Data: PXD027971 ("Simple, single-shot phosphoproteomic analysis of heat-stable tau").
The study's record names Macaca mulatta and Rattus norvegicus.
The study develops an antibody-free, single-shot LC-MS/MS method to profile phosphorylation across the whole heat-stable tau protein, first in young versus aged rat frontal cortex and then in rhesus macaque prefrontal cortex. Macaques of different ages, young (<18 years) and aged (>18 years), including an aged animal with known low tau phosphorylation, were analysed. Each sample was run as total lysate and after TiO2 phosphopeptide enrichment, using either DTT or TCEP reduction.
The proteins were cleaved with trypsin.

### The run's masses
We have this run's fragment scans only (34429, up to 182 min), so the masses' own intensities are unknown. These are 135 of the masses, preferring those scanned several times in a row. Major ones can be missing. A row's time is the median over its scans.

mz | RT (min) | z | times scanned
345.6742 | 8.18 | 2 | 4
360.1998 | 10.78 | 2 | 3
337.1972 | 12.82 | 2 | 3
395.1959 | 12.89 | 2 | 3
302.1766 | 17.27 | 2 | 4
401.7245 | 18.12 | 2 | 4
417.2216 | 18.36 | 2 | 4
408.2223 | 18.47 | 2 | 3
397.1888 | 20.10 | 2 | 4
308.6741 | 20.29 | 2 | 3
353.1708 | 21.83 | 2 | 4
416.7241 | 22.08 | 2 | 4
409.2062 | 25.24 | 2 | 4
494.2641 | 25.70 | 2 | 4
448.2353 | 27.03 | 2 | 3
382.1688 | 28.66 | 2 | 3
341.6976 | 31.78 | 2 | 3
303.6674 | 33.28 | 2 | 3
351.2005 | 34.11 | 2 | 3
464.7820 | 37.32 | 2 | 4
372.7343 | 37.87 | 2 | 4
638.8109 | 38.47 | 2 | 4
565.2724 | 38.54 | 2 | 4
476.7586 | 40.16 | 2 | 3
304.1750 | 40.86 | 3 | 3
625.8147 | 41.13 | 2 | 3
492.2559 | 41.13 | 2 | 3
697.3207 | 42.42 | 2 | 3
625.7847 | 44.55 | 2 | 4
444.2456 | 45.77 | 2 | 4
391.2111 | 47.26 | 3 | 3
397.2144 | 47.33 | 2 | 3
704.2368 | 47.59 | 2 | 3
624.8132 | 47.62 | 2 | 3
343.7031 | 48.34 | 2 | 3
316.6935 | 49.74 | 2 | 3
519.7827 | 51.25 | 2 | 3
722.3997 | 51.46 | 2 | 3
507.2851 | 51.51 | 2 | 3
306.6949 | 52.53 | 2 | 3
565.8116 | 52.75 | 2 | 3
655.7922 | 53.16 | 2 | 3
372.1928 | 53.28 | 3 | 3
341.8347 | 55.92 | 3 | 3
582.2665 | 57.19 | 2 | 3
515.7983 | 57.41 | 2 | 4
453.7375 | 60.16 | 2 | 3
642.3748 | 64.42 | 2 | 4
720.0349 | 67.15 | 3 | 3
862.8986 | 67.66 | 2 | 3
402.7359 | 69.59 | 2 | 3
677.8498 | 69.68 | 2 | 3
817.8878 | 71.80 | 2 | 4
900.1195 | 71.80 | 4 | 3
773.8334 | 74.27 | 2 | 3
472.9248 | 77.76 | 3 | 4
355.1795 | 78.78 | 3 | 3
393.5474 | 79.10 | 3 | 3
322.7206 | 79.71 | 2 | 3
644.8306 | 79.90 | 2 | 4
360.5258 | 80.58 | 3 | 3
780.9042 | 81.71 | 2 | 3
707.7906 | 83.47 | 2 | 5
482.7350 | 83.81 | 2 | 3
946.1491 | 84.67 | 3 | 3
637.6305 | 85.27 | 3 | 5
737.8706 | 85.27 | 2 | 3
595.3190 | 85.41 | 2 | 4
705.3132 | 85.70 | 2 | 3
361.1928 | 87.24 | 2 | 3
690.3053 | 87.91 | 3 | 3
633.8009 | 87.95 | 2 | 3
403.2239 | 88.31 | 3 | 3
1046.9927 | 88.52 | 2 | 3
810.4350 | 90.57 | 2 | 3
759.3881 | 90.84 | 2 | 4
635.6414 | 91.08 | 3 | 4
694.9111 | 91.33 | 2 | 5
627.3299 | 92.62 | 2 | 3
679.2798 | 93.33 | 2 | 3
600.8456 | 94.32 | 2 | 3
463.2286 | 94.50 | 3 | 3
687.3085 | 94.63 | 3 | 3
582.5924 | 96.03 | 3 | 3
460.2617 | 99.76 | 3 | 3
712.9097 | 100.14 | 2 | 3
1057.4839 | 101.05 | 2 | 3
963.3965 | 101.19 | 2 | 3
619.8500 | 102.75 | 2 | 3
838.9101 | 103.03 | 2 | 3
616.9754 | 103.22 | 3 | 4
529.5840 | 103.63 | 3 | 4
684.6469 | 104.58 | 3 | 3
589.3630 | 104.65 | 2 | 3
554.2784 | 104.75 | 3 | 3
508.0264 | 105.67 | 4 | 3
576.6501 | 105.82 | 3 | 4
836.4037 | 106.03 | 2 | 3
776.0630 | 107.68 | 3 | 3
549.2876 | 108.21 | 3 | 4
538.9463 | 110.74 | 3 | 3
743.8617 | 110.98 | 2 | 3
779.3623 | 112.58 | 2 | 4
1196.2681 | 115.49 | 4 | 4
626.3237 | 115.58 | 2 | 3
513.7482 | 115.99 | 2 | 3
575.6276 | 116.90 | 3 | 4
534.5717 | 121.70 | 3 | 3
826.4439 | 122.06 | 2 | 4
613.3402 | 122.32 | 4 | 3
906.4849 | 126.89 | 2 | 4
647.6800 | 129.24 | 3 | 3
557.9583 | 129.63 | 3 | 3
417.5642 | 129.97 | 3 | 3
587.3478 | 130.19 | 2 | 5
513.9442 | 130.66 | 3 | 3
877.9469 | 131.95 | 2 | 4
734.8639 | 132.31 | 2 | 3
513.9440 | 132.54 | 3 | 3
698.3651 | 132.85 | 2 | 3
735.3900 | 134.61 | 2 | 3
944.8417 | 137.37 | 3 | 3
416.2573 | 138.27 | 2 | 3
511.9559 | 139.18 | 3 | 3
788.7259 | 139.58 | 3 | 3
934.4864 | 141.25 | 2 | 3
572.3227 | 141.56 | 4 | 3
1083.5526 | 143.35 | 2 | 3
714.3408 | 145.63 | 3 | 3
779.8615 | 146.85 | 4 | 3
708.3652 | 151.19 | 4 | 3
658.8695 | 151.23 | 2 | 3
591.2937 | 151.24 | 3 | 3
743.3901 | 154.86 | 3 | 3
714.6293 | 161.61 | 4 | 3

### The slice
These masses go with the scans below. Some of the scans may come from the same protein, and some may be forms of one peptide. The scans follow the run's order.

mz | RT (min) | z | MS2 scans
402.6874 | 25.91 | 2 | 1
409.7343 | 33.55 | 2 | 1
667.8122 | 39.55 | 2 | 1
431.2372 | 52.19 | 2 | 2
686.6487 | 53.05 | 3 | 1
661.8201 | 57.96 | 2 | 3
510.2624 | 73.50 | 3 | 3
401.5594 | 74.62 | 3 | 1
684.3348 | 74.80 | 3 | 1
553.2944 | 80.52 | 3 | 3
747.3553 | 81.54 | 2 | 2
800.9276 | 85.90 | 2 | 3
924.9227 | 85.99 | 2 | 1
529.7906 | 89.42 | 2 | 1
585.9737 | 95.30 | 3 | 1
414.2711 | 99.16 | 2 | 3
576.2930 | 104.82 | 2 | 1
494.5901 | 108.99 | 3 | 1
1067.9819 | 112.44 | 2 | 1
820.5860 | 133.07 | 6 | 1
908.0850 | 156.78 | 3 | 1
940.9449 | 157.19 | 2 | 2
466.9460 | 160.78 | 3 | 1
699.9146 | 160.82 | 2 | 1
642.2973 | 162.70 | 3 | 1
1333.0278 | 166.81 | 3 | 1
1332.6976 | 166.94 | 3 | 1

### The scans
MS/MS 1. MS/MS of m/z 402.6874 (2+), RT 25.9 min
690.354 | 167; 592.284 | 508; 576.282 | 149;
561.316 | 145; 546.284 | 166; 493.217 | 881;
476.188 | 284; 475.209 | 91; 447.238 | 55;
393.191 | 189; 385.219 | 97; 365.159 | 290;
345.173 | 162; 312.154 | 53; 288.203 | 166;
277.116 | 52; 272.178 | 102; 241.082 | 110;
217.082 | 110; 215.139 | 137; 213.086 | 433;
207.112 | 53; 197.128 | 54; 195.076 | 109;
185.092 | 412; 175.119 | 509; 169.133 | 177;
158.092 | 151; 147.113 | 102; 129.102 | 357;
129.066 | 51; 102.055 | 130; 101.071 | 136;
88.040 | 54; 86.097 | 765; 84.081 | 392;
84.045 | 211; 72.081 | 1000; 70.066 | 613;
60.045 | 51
Rank 1: DPVQCSR
Confidence: near certain, 99%
From: protein deglycase (PARK7, H9FPH1)
Marked peaks: y(1) at 175.119, y(3) at 365.159, y(4) at 493.217, y(5) at 592.284, y(6)(2+) at 345.173, b(2) at 213.086, b(3) at 312.154, y(1)-17 at 158.092, y(4)-18 at 475.209, y(4)-17 at 476.188, b(2)-18 at 195.076, a(1) at 88.040, a(2) at 185.092, internal PV-28 at 169.133, internal PV at 197.128, S immonium at 60.045, P immonium at 70.066, V immonium at 72.081, Q-17 immonium at 84.045, Q immonium at 101.071

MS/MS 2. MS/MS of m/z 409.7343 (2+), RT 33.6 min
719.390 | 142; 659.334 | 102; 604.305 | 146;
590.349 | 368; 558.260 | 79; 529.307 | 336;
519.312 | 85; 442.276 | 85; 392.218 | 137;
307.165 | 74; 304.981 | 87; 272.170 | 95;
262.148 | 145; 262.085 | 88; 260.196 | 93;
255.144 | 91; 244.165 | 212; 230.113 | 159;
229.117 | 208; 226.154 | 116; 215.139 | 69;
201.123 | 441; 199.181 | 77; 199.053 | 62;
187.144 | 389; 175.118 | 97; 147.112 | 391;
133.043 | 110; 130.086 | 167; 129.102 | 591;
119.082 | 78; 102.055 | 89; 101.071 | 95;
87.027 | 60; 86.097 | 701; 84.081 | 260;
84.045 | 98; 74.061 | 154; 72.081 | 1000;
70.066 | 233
Rank 1: VEASATLK
Confidence: near certain, 99%
From: Caskin-1 (CASKIN1, F6QHA2)
Marked peaks: y(1) at 147.112, y(2) at 260.196, y(5) at 519.312, y(6) at 590.349, y(7) at 719.390, b(2) at 229.117, y(1)-18 at 129.102, y(1)-17 at 130.086, a(2) at 201.123, internal TL-28 at 187.144, internal TL at 215.139, internal ASA at 230.113, V immonium at 72.081, T immonium at 74.061, E-18 immonium at 84.045, K-17 immonium at 84.081, L/I immonium at 86.097, E immonium at 102.055

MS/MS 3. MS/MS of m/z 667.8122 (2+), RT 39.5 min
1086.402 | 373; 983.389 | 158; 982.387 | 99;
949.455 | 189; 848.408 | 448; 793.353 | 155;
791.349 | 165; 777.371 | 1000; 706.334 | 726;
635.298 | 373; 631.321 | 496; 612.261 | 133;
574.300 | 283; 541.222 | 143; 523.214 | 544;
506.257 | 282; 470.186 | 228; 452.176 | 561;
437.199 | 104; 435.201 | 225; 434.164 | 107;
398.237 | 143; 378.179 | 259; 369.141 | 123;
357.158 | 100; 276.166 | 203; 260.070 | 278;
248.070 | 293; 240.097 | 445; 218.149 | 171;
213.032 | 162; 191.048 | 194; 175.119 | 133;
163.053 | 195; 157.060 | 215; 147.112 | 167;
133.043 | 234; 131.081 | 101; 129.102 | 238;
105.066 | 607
Rank 1: QQETAAAETETR
Confidence: near certain, 99%
From: VGF nerve growth factor inducible (VGF, F6QHR1)
Marked peaks: y(1) at 175.119, y(2) at 276.166, y(4) at 506.257, y(5) at 635.298, y(6) at 706.334, y(7) at 777.371, y(8) at 848.408, y(9) at 949.455, b(2)-17 at 240.097, b(3)-17 at 369.141, b(4)-17 at 470.186, b(5)-17 at 541.222, b(6)-17 at 612.261

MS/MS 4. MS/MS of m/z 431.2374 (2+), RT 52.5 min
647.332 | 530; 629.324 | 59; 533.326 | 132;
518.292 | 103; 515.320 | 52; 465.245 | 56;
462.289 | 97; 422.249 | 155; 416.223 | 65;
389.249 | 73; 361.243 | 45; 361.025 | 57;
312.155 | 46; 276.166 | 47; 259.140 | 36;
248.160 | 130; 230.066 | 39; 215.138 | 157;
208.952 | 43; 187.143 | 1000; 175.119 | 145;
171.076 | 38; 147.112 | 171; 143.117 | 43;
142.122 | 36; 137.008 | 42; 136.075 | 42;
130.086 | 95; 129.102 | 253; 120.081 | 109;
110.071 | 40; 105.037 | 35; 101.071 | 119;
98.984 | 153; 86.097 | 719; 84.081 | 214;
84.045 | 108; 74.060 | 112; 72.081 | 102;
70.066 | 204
Rank 1: TIEELTR
Confidence: near certain, 98%
From: Optineurin (OPTN, Q861Q8)
Marked peaks: y(1) at 175.119, y(2) at 276.166, y(3) at 389.249, y(4) at 518.292, y(5) at 647.332, b(2) at 215.138, y(2)-17 at 259.140, y(5)-18 at 629.324, a(1) at 74.060, a(2) at 187.143, E-18 immonium at 84.045, L/I immonium at 86.097

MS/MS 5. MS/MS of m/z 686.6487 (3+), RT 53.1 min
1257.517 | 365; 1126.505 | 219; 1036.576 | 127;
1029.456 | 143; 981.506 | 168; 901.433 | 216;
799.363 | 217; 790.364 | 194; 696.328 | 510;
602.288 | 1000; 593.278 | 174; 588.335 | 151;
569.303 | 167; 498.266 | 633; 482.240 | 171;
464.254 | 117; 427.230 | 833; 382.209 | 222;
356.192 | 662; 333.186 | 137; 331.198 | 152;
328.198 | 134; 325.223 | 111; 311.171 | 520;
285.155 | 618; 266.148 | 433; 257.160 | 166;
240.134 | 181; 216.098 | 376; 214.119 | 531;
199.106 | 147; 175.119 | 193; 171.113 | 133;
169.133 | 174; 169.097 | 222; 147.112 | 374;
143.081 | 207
Rank 1: AAAAAAAAPPAPTEGAS(+79.97)PGDSAR
Confidence: near certain, 98%
From: Caskin-1 (CASKIN1, F6QHA2)
Marked peaks: y(1) at 175.119, y(3) at 333.186, y(6) at 602.288, b(2) at 143.081, b(3) at 214.119, b(4) at 285.155, b(5) at 356.192, b(6) at 427.230, b(7) at 498.266, b(8) at 569.303, y(4)-17(2+) at 216.098, y(9)-98 at 799.363, y(11)-98 at 1029.456, y(12)-98 at 1126.505, y(15)-98(2+) at 696.328, a(4) at 257.160, a(5) at 328.198, internal AP at 169.097, internal PT-28 at 171.113, internal PT at 199.106, internal AAP at 240.134, internal APP at 266.148, internal AAAP at 311.171

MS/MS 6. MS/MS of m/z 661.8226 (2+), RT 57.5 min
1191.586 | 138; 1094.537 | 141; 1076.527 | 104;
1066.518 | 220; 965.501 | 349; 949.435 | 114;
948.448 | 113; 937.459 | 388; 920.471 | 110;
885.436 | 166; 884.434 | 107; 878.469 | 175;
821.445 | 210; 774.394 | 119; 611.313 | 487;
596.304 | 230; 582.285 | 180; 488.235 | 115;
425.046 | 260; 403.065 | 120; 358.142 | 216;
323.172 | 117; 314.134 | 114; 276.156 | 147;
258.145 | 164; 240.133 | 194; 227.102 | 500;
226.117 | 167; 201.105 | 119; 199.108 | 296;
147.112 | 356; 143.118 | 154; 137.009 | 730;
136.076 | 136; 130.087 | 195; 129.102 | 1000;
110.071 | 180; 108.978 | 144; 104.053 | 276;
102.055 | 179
Rank 1: MPESGPLPETHK
Confidence: near certain, 99%
From: VGF nerve growth factor inducible (VGF, F6QHR1)
Marked peaks: y(1) at 147.112, y(5) at 611.313, y(7) at 821.445, y(8) at 878.469, y(9) at 965.501, y(10) at 1094.537, y(11) at 1191.586, y(11)(2+) at 596.304, b(3) at 358.142, y(1)-18 at 129.102, y(1)-17 at 130.087, y(10)-18 at 1076.527, a(2) at 201.105, internal PES at 314.134, E immonium at 102.055, M immonium at 104.053, H immonium at 110.071

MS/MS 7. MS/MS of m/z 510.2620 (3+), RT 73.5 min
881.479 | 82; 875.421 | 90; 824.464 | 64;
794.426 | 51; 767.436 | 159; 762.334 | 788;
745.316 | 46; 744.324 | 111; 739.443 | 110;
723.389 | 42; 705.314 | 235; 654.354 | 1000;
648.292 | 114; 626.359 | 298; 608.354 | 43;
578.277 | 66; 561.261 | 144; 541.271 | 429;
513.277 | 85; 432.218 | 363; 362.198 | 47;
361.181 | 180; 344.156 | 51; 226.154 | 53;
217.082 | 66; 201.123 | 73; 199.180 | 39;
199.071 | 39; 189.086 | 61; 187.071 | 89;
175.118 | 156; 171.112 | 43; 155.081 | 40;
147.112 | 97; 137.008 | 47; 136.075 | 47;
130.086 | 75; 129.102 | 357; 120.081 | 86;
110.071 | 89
Rank 1: RPESALLGGSEAGER
Confidence: near certain, 99%
From: VGF nerve growth factor inducible (VGF, F6QHR1)
Marked peaks: y(1) at 175.118, y(3) at 361.181, y(4) at 432.218, y(5) at 561.261, y(6) at 648.292, y(7) at 705.314, y(8) at 762.334, y(9) at 875.421, b(5) at 541.271, b(6) at 654.354, b(7) at 767.436, b(8) at 824.464, b(9) at 881.479, y(3)-17 at 344.156, y(8)-18 at 744.324, a(5) at 513.277, a(6) at 626.359, a(7) at 739.443, internal LG at 171.112, internal GE at 187.071, internal ES-28 at 189.086, internal ES-18 at 199.071, internal ES at 217.082

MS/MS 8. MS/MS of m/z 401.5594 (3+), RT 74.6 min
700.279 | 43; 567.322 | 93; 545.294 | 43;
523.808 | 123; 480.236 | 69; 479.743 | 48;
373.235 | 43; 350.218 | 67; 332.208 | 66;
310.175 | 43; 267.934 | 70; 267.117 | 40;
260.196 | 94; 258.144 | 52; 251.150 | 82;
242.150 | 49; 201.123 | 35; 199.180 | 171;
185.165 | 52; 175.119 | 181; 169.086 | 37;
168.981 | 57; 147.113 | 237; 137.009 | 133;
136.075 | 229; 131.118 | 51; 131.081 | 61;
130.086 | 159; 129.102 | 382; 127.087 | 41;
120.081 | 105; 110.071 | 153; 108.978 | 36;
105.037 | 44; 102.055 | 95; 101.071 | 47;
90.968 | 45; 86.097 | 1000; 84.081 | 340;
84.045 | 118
Rank 1: LLQEHNHALK
Confidence: very likely, 90%
From: Optineurin (OPTN, Q861Q8)
Marked peaks: y(1) at 147.113, y(2) at 260.196, y(9)(2+) at 545.294, y(1)-18 at 129.102, y(1)-17 at 130.086, y(8)-18(2+) at 479.743, y(8)-17(2+) at 480.236, a(2) at 199.180, internal LQ at 242.150, E-18 immonium at 84.045, K-17 immonium at 84.081, L/I immonium at 86.097, Q immonium at 101.071, E immonium at 102.055, H immonium at 110.071

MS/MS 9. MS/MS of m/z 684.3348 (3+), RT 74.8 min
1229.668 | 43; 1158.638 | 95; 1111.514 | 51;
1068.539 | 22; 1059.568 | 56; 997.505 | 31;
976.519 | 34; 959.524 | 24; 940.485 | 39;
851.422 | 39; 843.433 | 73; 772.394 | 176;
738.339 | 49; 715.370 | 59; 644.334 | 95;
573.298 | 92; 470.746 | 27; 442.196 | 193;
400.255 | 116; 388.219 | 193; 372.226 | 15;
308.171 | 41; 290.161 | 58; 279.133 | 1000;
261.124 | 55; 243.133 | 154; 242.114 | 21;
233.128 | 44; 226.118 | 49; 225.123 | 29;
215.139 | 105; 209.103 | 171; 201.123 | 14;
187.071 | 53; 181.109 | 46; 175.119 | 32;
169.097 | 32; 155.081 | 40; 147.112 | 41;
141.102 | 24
Rank 1: GEVGPAGPNGFAGPAGSAGQPGAK
Confidence: very likely, 90%
From: Collagen alpha-2(I) chain (Col1a2, P02466, Rattus norvegicus)
Marked peaks: y(1) at 147.112, y(4) at 372.226, y(8) at 715.370, y(9) at 772.394, y(10) at 843.433, y(11) at 940.485, y(11)(2+) at 470.746, y(12) at 997.505, y(13) at 1068.539, b(2) at 187.071, b(13) at 1111.514, y(2)-17 at 201.123

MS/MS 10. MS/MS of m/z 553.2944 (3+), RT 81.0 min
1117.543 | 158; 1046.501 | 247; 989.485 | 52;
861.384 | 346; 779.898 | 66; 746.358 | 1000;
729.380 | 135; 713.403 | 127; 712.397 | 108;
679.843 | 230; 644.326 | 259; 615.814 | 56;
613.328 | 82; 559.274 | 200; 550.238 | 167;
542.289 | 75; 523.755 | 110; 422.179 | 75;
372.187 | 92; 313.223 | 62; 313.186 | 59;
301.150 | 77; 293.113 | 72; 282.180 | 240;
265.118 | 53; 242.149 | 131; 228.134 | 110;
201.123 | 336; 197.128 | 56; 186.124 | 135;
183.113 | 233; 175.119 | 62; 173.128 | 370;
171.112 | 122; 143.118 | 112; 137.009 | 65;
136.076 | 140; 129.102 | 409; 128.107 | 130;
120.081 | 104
Rank 1: VTVAGLAGKDPVQC(+57.02)SR
Confidence: near certain, 99%
From: protein deglycase (PARK7, H9FPH1)
Marked peaks: y(1) at 175.119, y(3) at 422.179, y(4) at 550.238, y(6) at 746.358, y(7) at 861.384, y(8) at 989.485, y(9) at 1046.501, y(9)(2+) at 523.755, y(10) at 1117.543, y(10)(2+) at 559.274, y(11)(2+) at 615.814, y(12)(2+) at 644.326, y(13)(2+) at 679.843, y(14)(2+) at 729.380, y(15)(2+) at 779.898, b(2) at 201.123, b(2)-18 at 183.113, b(3)-18 at 282.180, a(2) at 173.128, internal VA-28 at 143.118, internal VA at 171.112, internal GK at 186.124, internal PV at 197.128, internal VQ at 228.134, internal AGL at 242.149, internal GKD at 301.150, internal AGLA at 313.186, internal AGKD at 372.187

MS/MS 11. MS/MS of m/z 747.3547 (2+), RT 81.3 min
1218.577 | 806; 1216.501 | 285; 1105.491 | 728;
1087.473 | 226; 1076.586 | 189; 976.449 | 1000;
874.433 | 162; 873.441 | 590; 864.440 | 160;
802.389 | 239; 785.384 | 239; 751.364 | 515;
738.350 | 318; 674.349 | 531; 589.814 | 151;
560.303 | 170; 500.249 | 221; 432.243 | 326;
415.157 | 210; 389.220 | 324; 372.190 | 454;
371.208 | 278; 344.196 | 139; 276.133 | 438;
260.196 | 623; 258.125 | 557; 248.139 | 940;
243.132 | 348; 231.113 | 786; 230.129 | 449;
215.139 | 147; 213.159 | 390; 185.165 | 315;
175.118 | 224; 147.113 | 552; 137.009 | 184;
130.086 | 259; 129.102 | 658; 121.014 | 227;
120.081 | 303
Rank 1: QFLECAQNQGDIK
Confidence: near certain, 99%
From: Coiled-coil-helix-coiled-coil-helix domain containing 2 (CHCHD2, I0FSA2)
Marked peaks: y(1) at 147.113, y(2) at 260.196, y(4) at 432.243, y(5) at 560.303, y(6) at 674.349, y(8) at 873.441, y(9) at 976.449, y(10) at 1105.491, y(11) at 1218.577, b(2) at 276.133, b(3) at 389.220, y(1)-18 at 129.102, y(1)-17 at 130.086, y(7)-17 at 785.384, y(10)-18 at 1087.473, b(2)-18 at 258.125, b(3)-18 at 371.208, b(3)-17 at 372.190, b(4)-18 at 500.249, b(11)-18 at 1216.501, a(2) at 248.139, prec-18(2+) at 738.350, internal LE-28 at 215.139, internal LE at 243.132, internal NQGD at 415.157, F immonium at 120.081

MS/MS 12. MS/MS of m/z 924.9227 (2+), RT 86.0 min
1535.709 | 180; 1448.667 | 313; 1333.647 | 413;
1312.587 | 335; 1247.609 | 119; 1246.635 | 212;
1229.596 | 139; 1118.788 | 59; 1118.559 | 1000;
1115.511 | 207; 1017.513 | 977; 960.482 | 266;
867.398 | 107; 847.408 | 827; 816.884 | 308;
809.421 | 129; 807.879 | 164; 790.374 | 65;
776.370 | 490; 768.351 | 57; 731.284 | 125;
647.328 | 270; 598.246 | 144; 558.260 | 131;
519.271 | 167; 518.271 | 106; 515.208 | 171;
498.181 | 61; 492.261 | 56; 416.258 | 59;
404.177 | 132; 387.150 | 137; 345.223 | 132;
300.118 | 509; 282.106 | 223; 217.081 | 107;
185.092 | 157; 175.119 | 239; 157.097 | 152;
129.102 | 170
Rank 1: TDPSDSQTGLAEQCAGIR
Confidence: near certain, 99%
From: Cyclin-dependent kinase inhibitor 1B (CDKN1B, A0A1D5RC88)
Marked peaks: y(1) at 175.119, y(3) at 345.223, y(4) at 416.258, y(5) at 519.271, y(6) at 647.328, y(7) at 776.370, y(8) at 847.408, y(9) at 960.482, y(10) at 1017.513, y(11) at 1118.559, y(13) at 1333.647, y(14) at 1448.667, y(15) at 1535.709, y(15)(2+) at 768.351, y(16)(2+) at 816.884, b(2) at 217.081, b(7) at 731.284, y(12)-17 at 1229.596, y(16)-18(2+) at 807.879, b(5)-18 at 498.181, internal PS-28 at 157.097, internal PS at 185.092, internal DPS-18 at 282.106, internal DPS at 300.118, internal PSDS at 387.150, internal PSDSQ at 515.208

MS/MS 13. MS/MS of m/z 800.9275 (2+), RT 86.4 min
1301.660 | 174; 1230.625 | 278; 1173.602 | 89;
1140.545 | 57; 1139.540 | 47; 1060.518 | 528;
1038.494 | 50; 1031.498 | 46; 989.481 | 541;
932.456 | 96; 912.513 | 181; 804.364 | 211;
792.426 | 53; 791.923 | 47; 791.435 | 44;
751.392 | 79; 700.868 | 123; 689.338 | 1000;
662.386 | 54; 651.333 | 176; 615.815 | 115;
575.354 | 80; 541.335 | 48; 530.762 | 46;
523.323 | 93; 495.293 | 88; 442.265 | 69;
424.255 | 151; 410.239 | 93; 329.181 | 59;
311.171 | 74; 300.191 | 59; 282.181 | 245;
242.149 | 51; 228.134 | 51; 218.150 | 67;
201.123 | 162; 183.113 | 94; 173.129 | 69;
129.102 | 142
Relative to scan 10, this peptide measures about 57.02 Da lighter. Recurring here: scan 10's b(2). Moved by the same mass: that scan's y(6) to 689.338, y(7) to 804.364, y(8) to 932.456, y(9) to 989.481, y(10) to 1060.518.
Rank 1: VTVAGLAGKDPVQCSR
Confidence: near certain, 99%
From: protein deglycase (PARK7, H9FPH1)
Marked peaks: y(6) at 689.338, y(7) at 804.364, y(8) at 932.456, y(9) at 989.481, y(10) at 1060.518, y(10)(2+) at 530.762, y(11) at 1173.602, y(12) at 1230.625, y(12)(2+) at 615.815, y(13) at 1301.660, y(13)(2+) at 651.333, y(14)(2+) at 700.868, y(15)(2+) at 751.392, b(2) at 201.123, b(3) at 300.191, b(6) at 541.335, b(10) at 912.513, b(2)-18 at 183.113, b(3)-18 at 282.181, b(5)-18 at 410.239, b(6)-18 at 523.323, a(2) at 173.129, prec-18(2+) at 791.923, internal VQ at 228.134, internal AGL at 242.149, internal TVAG at 329.181, prec-18(2+) 13C at 792.426

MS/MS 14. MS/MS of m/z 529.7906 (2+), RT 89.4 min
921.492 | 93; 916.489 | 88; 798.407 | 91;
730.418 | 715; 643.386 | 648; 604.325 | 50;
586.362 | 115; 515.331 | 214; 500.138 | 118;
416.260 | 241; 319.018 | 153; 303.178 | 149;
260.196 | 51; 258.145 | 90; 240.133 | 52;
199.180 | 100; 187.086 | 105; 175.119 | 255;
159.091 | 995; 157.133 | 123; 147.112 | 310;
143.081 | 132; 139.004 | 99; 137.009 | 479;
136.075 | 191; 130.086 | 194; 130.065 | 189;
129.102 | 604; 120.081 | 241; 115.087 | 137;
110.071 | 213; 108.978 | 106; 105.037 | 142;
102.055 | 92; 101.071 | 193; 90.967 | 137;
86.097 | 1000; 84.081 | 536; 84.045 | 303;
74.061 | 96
Rank 1: AAWSGAVLAGR
Confidence: near certain, 99%
From: Alpha-1-B glycoprotein (A1BG, F7FJQ0)
Marked peaks: y(1) at 175.119, y(3) at 303.178, y(4) at 416.260, y(5) at 515.331, y(6) at 586.362, y(7) at 643.386, y(8) at 730.418, y(9) at 916.489, b(2) at 143.081, a(2) at 115.087, L/I immonium at 86.097, W immonium at 159.091

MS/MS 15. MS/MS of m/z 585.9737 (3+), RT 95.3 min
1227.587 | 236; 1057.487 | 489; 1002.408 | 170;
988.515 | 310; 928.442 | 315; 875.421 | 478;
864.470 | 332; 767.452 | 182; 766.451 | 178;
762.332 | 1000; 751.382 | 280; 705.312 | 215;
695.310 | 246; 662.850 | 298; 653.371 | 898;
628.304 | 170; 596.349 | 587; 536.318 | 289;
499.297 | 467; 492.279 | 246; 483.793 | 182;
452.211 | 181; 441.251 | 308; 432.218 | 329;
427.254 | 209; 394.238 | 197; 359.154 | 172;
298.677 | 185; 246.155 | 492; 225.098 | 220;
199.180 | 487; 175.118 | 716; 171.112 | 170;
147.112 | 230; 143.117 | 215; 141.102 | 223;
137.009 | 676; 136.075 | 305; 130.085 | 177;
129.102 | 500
Against scan 7, the neutral mass is about 227.14 Da heavier. Recurring here: that scan's y(1), y(4), y(7), y(8) and y(9).
Rank 1: ARRPESALLGGSEAGER
Confidence: very likely, 90%
From: VGF nerve growth factor inducible (VGF, F6QHR1)
Marked peaks: y(1) at 175.118, y(4) at 432.218, y(7) at 705.312, y(8) at 762.332, y(9) at 875.421, y(10) at 988.515, b(8)(2+) at 441.251, b(13)(2+) at 662.850, b(7)-17 at 751.382, b(8)-17 at 864.470

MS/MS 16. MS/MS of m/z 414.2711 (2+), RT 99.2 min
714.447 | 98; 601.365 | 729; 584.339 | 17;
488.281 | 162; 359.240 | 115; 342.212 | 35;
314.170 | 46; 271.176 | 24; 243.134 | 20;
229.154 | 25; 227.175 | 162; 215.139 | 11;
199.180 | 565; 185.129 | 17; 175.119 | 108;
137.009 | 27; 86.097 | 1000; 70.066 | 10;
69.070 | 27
Rank 1: not identified

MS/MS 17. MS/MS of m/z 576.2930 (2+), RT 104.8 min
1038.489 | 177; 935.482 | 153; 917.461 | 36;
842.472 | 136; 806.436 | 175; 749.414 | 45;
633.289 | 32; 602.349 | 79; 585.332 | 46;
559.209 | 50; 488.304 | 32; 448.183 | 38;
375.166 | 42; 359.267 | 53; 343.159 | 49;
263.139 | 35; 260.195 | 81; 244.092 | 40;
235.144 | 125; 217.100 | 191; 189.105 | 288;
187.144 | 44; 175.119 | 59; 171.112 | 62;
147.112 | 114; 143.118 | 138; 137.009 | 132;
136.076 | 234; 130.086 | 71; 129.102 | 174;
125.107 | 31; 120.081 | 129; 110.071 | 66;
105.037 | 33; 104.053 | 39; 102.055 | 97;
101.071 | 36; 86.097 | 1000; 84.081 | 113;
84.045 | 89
Rank 1: LCEGFNEVLK
Confidence: near certain, 99%
From: Coiled-coil-helix-coiled-coil-helix domain containing 2 (CHCHD2, I0FSA2)
Marked peaks: y(1) at 147.112, y(2) at 260.195, y(3) at 359.267, y(4) at 488.304, y(5) at 602.349, y(6) at 749.414, y(7) at 806.436, y(8) at 935.482, y(9) at 1038.489, b(2) at 217.100, y(1)-18 at 129.102, y(1)-17 at 130.086, y(8)-18 at 917.461, a(2) at 189.105, internal NE at 244.092, internal NEV at 343.159, internal EGFN at 448.183, E-18 immonium at 84.045, K-17 immonium at 84.081, L/I immonium at 86.097, E immonium at 102.055, F immonium at 120.081

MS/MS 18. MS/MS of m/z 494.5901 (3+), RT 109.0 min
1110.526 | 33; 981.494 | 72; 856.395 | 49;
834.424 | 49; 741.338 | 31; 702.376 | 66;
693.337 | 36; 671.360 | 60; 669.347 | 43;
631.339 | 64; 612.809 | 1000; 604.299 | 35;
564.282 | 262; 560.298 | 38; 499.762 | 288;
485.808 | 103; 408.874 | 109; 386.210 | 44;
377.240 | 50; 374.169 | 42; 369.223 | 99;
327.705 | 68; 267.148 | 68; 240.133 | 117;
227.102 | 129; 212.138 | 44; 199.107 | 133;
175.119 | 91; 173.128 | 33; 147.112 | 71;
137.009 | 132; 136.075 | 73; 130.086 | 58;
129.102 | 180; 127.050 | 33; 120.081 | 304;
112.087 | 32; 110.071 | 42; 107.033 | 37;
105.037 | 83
Rank 1: GSLPEFYYRPPR
Confidence: near certain, 99%
From: Cyclin-dependent kinase inhibitor 1B (CDKN1B, A0A1D5RC88)
Marked peaks: y(1) at 175.119, y(3) at 369.223, y(7)(2+) at 499.762, y(8)(2+) at 564.282, y(9)(2+) at 612.809, y(9)(3+) at 408.874, y(10)(2+) at 669.347, y(5)-17 at 671.360, y(6)-17 at 834.424, y(7)-17 at 981.494, y(8)-17 at 1110.526, y(9)-17(2+) at 604.299, b(2)-18 at 127.050, b(3)-18 at 240.133, internal PE-28 at 199.107, internal PE at 227.102, internal PEF at 374.169, internal PEFYYR at 856.395, R-17 immonium at 112.087, F immonium at 120.081, Y immonium at 136.075

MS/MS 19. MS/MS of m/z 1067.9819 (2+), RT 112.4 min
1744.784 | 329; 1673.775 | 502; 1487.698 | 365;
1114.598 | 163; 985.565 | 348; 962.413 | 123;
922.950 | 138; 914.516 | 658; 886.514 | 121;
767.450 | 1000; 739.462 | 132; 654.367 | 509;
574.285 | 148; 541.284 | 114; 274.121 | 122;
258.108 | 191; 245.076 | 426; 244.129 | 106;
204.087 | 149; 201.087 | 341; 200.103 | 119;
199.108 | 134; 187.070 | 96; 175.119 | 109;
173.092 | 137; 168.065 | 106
Rank 1: ARQNALLFAEEEDGEAGAED
Confidence: very likely, 90%
From: VGF nerve growth factor inducible (VGF, F6QHR1)
Marked peaks: b(5) at 541.284, b(6) at 654.367, b(7) at 767.450, b(8) at 914.516, b(9) at 985.565, b(10) at 1114.598, b(13) at 1487.698, b(15) at 1673.775, b(16) at 1744.784, y(2)-18 at 245.076, internal AE-28 at 173.092, internal GE at 187.070, internal AGA at 200.103, internal AE at 201.087, internal GEA at 258.108

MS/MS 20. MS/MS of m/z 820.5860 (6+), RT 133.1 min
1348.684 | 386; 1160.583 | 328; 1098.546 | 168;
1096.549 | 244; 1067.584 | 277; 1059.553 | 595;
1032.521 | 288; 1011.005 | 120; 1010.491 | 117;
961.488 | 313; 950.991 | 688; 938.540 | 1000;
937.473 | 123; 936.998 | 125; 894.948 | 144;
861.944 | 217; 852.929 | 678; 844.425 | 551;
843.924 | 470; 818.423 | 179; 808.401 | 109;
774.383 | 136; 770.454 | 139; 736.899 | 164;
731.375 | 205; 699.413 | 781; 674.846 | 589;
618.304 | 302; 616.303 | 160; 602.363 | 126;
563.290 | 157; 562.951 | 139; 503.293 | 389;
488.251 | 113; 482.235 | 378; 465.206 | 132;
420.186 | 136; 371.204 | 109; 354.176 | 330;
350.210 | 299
Rank 1: no reliable match

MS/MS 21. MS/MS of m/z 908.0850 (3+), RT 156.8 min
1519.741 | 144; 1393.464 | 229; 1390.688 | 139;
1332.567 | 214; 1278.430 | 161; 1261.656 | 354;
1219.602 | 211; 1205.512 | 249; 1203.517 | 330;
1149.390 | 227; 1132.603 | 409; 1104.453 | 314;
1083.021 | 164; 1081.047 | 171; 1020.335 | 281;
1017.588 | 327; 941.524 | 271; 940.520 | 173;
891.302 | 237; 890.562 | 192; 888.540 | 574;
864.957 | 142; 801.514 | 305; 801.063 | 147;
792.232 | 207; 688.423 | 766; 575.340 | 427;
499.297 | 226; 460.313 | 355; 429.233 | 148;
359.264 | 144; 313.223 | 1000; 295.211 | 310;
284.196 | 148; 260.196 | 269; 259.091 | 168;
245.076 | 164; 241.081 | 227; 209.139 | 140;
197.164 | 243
Rank 1: KAIPPGC(+57.02)GDEPEEEDES(+79.97)ILDTVIK as its M+1 isotope
Confidence: very likely, 90%
From: Complexin-1 (Cplx1, P63041, Rattus norvegicus)
Marked peaks: y(2) at 260.196, y(3) at 359.264, y(4) at 460.313, y(5) at 575.340, y(6) at 688.423, y(7) at 801.514, b(3) at 313.223, b(3)-18 at 295.211, internal LDTV at 429.233

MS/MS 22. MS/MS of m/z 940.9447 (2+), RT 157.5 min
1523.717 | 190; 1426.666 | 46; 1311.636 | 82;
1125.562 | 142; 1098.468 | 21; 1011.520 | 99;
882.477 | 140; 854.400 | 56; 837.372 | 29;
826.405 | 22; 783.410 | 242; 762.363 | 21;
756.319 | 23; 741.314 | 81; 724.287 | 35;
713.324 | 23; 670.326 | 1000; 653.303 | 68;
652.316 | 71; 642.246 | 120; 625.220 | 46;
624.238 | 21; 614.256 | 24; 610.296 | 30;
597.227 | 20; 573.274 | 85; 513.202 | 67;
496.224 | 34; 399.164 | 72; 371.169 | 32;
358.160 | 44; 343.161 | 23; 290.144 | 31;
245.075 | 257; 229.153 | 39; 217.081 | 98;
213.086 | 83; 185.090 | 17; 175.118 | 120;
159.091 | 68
Rank 1: DELPDWNEVLPPWDR
Confidence: near certain, 99%
From: VGF nerve growth factor inducible (VGF, F6QHR1)
Marked peaks: y(1) at 175.118, y(2) at 290.144, y(4) at 573.274, y(5) at 670.326, y(6) at 783.410, y(7) at 882.477, y(8) at 1011.520, y(9) at 1125.562, y(10) at 1311.636, y(11) at 1426.666, y(12) at 1523.717, y(12)(2+) at 762.363, b(2) at 245.075, b(3) at 358.160, b(6) at 756.319, b(9) at 1098.468, y(5)-18 at 652.316, y(5)-17 at 653.303, a(2) at 217.081, internal PD-28 at 185.090, internal PD at 213.086, internal NEV at 343.161, internal PDW at 399.164, internal PDWN at 513.202, internal PDWNE at 642.246, internal PDWNEV at 741.314, W immonium at 159.091

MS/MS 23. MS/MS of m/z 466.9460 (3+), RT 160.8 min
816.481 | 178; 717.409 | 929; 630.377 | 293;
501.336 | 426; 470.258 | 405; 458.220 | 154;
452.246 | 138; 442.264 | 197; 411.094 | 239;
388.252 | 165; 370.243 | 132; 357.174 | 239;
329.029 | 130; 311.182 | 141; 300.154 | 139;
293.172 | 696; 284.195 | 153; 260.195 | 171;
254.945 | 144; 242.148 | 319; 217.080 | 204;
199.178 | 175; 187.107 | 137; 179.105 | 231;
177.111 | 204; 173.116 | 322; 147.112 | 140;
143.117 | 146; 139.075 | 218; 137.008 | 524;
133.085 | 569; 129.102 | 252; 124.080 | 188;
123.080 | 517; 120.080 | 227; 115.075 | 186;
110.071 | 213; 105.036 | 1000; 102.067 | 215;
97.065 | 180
Rank 1: ADLLGIVSELQLK
Confidence: near certain, 98%
From: Optineurin (OPTN, Q861Q8)
Marked peaks: y(1) at 147.112, y(2) at 260.195, y(3) at 388.252, y(4) at 501.336, y(5) at 630.377, y(6) at 717.409, y(7) at 816.481, b(3) at 300.154, b(5) at 470.258, y(1)-18 at 129.102, y(3)-18 at 370.243, b(5)-18 at 452.246, a(5) at 442.264, internal LLG at 284.195, internal SELQ at 458.220

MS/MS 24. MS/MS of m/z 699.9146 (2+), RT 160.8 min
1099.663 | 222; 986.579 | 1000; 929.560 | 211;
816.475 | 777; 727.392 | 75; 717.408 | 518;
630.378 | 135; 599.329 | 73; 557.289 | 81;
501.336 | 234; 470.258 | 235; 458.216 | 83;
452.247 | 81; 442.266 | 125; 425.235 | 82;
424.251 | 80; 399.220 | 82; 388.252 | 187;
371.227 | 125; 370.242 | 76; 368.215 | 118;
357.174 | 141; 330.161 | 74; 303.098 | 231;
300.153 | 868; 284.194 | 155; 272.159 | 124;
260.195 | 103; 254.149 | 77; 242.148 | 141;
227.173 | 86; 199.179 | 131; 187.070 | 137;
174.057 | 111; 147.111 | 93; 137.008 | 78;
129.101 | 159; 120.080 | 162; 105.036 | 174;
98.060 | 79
The same neutral mass as scan 23, at another charge and at about the same time. The peaks in common include scan 23's b(5), y(1), y(2), y(3), y(4), y(5), y(6) and y(7).
Rank 1: ADLLGIVSELQLK
Confidence: near certain, 99%
From: Optineurin (OPTN, Q861Q8)
Marked peaks: y(1) at 147.111, y(2) at 260.195, y(3) at 388.252, y(4) at 501.336, y(5) at 630.378, y(6) at 717.408, y(7) at 816.475, y(8) at 929.560, y(9) at 986.579, y(10) at 1099.663, b(2) at 187.070, b(3) at 300.153, b(5) at 470.258, y(1)-18 at 129.101, y(3)-18 at 370.242, y(3)-17 at 371.227, b(5)-18 at 452.247, a(3) at 272.159, a(5) at 442.266, internal LL-28 at 199.179, internal LL at 227.173, internal LQ at 242.148, internal LLG at 284.194, internal SEL at 330.161, internal DLLG at 399.220

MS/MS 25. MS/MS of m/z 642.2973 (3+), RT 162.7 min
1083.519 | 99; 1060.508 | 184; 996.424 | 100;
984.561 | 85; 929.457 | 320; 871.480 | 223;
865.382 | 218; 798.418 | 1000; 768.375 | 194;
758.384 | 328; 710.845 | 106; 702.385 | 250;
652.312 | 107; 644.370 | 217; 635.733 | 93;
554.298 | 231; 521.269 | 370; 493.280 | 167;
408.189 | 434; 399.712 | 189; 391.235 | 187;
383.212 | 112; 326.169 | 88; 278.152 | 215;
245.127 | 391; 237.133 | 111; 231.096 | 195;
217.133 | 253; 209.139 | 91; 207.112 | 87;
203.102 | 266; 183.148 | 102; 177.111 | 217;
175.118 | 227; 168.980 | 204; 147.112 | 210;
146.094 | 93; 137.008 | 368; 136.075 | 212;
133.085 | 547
Rank 1: GKDAMQSFMMPFYLMK
Confidence: very likely, 90%
From: GRAM domain-containing protein (EGK_08992, A0A8J8YTC0)
Marked peaks: y(1) at 147.112, y(2) at 278.152, y(3) at 391.235, y(4) at 554.298, y(6) at 798.418, y(6)(2+) at 399.712, y(7) at 929.457, b(8) at 865.382, b(9) at 996.424, internal PFY at 408.189, internal PFYLM at 652.312, Y immonium at 136.075

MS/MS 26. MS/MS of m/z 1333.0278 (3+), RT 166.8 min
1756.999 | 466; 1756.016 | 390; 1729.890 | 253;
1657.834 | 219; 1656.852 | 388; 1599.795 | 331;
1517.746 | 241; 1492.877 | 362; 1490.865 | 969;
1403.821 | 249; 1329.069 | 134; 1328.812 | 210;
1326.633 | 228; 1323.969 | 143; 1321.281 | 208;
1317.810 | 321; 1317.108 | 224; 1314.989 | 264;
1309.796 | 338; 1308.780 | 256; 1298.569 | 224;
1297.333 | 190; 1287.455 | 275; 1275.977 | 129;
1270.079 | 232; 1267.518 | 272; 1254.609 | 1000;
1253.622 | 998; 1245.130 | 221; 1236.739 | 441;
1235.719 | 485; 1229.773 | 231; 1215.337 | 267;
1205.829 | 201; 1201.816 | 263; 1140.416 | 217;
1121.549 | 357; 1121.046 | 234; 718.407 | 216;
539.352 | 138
Rank 1: ALAAVLLQALDRPASPPAPSGSQQGPAEEAAEALLTETVR as its M+1 isotope
Confidence: long shot, 20%
Also possible: ALAAVLLQALDRPASPPAPSGSQ(+0.98)QGPAEEAAEALLTETVR - long shot, 15%; ALAAVLLQALDRPASPPAPSGSQQ(+0.98)GPAEEAAEALLTETVR - long shot, 15%; ALAAVLLQ(+0.98)ALDRPASPPAPSGSQQGPAEEAAEALLTETVR - long shot, 5%
From: VGF nerve growth factor inducible (VGF, F6QHR1), if the peptide is right
Marked peaks under the best match: y(6) at 718.407, y(15) at 1599.795, y(16) at 1656.852, y(22)(2+) at 1121.046, y(25)(2+) at 1253.622, b(6) at 539.352, b(14) at 1403.821, b(15) at 1490.865, b(18) at 1756.016, y(25)-17(2+) at 1245.130, y(22)(2+) 13C at 1121.549

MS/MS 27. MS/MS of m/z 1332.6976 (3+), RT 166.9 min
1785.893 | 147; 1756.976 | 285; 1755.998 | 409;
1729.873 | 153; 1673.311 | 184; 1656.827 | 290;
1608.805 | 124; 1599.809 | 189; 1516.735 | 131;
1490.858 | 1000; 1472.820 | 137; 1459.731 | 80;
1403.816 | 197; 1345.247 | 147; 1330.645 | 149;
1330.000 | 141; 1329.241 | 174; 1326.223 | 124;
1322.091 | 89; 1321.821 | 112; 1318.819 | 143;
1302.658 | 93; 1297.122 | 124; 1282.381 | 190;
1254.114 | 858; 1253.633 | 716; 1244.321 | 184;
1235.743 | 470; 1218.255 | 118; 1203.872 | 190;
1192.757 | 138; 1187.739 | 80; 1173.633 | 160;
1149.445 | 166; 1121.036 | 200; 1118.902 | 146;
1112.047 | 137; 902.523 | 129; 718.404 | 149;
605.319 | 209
Rank 1: ALAAVLLQALDRPASPPAPSGSQQGPAEEAAEALLTETVR
Confidence: very likely, 90%
From: VGF nerve growth factor inducible (VGF, F6QHR1)
Marked peaks: y(5) at 605.319, y(6) at 718.404, y(8) at 902.523, y(11) at 1173.633, y(12) at 1302.658, y(15) at 1599.809, y(16) at 1656.827, y(22)(2+) at 1121.036, y(25)(2+) at 1253.633, y(26)(2+) at 1297.122, y(30)(2+) at 1516.735, y(32)(2+) at 1608.805, y(35)(2+) at 1785.893, b(12) at 1235.743, b(14) at 1403.816, b(15) at 1490.858, b(18) at 1755.998, y(22)-18(2+) at 1112.047, b(15)-18 at 1472.820

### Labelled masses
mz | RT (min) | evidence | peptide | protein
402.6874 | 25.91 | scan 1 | DPVQCSR | PARK7
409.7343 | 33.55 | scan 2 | VEASATLK | CASKIN1
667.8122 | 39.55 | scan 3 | QQETAAAETETR | VGF
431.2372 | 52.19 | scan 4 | TIEELTR | OPTN
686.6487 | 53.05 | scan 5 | AAAAAAAAPPAPTEGAS(+79.97)PGDSAR | CASKIN1
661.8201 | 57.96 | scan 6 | MPESGPLPETHK | VGF
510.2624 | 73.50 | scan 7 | RPESALLGGSEAGER | VGF
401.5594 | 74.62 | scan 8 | LLQEHNHALK | OPTN
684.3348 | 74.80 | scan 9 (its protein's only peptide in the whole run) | GEVGPAGPNGFAGPAGSAGQPGAK | Col1a2 (rests on one peptide)
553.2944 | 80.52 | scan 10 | VTVAGLAGKDPVQC(+57.02)SR | PARK7
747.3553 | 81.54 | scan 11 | QFLECAQNQGDIK | CHCHD2
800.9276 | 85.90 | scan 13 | VTVAGLAGKDPVQCSR | PARK7
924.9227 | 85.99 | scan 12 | TDPSDSQTGLAEQCAGIR | CDKN1B
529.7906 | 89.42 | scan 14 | AAWSGAVLAGR | A1BG
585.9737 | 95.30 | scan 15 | ARRPESALLGGSEAGER | VGF
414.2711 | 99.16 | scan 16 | no label | -
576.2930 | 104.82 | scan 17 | LCEGFNEVLK | CHCHD2
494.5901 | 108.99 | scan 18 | GSLPEFYYRPPR | CDKN1B
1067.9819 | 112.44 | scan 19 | ARQNALLFAEEEDGEAGAED | VGF
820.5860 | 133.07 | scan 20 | no label | -
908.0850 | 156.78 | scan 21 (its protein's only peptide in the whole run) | KAIPPGC(+57.02)GDEPEEEDES(+79.97)ILDTVIK as its M+1 isotope | Cplx1 (rests on one peptide)
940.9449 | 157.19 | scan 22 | DELPDWNEVLPPWDR | VGF
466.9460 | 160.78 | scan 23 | ADLLGIVSELQLK | OPTN
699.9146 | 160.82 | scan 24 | ADLLGIVSELQLK | OPTN
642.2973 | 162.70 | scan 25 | GKDAMQSFMMPFYLMK | GRAM domain-containing protein (A0A8J8YTC0)
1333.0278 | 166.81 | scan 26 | ALAAVLLQALDRPASPPAPSGSQQGPAEEAAEALLTETVR as its M+1 isotope (only a guess) | VGF, if the peptide is right
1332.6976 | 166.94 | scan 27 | ALAAVLLQALDRPASPPAPSGSQQGPAEEAAEALLTETVR | VGF

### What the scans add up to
- Scans 1, 10 and 13: 2 peptides of protein deglycase (PARK7, H9FPH1). These scans cover residues 33-48 of its 189 residues.
- Scans 2 and 5: 2 peptides of Caskin-1 (CASKIN1, F6QHA2). These scans cover residues 1118-1125 and 1345-1367 of its 1428 residues.
- Scans 3, 6, 7, 15, 19, 22 and 27: 7 peptides of VGF nerve growth factor inducible (VGF, F6QHR1). These scans cover residues 81-120, 177-188, 235-246, 279-295, 398-417 and 518-532 of its 615 residues. Scan 26 may belong here too.
- Scans 4, 8, 23 and 24: 3 peptides of Optineurin (OPTN, Q861Q8). These scans cover residues 155-167 and 390-406 of its 571 residues.
- Scans 11 and 17: 2 peptides of Coiled-coil-helix-coiled-coil-helix domain containing 2 (CHCHD2, I0FSA2). These scans cover residues 120-142 of its 151 residues.
- Scans 12 and 18: 2 peptides of Cyclin-dependent kinase inhibitor 1B (CDKN1B, A0A1D5RC88). These scans cover residues 82-93 and 135-152 of its 198 residues.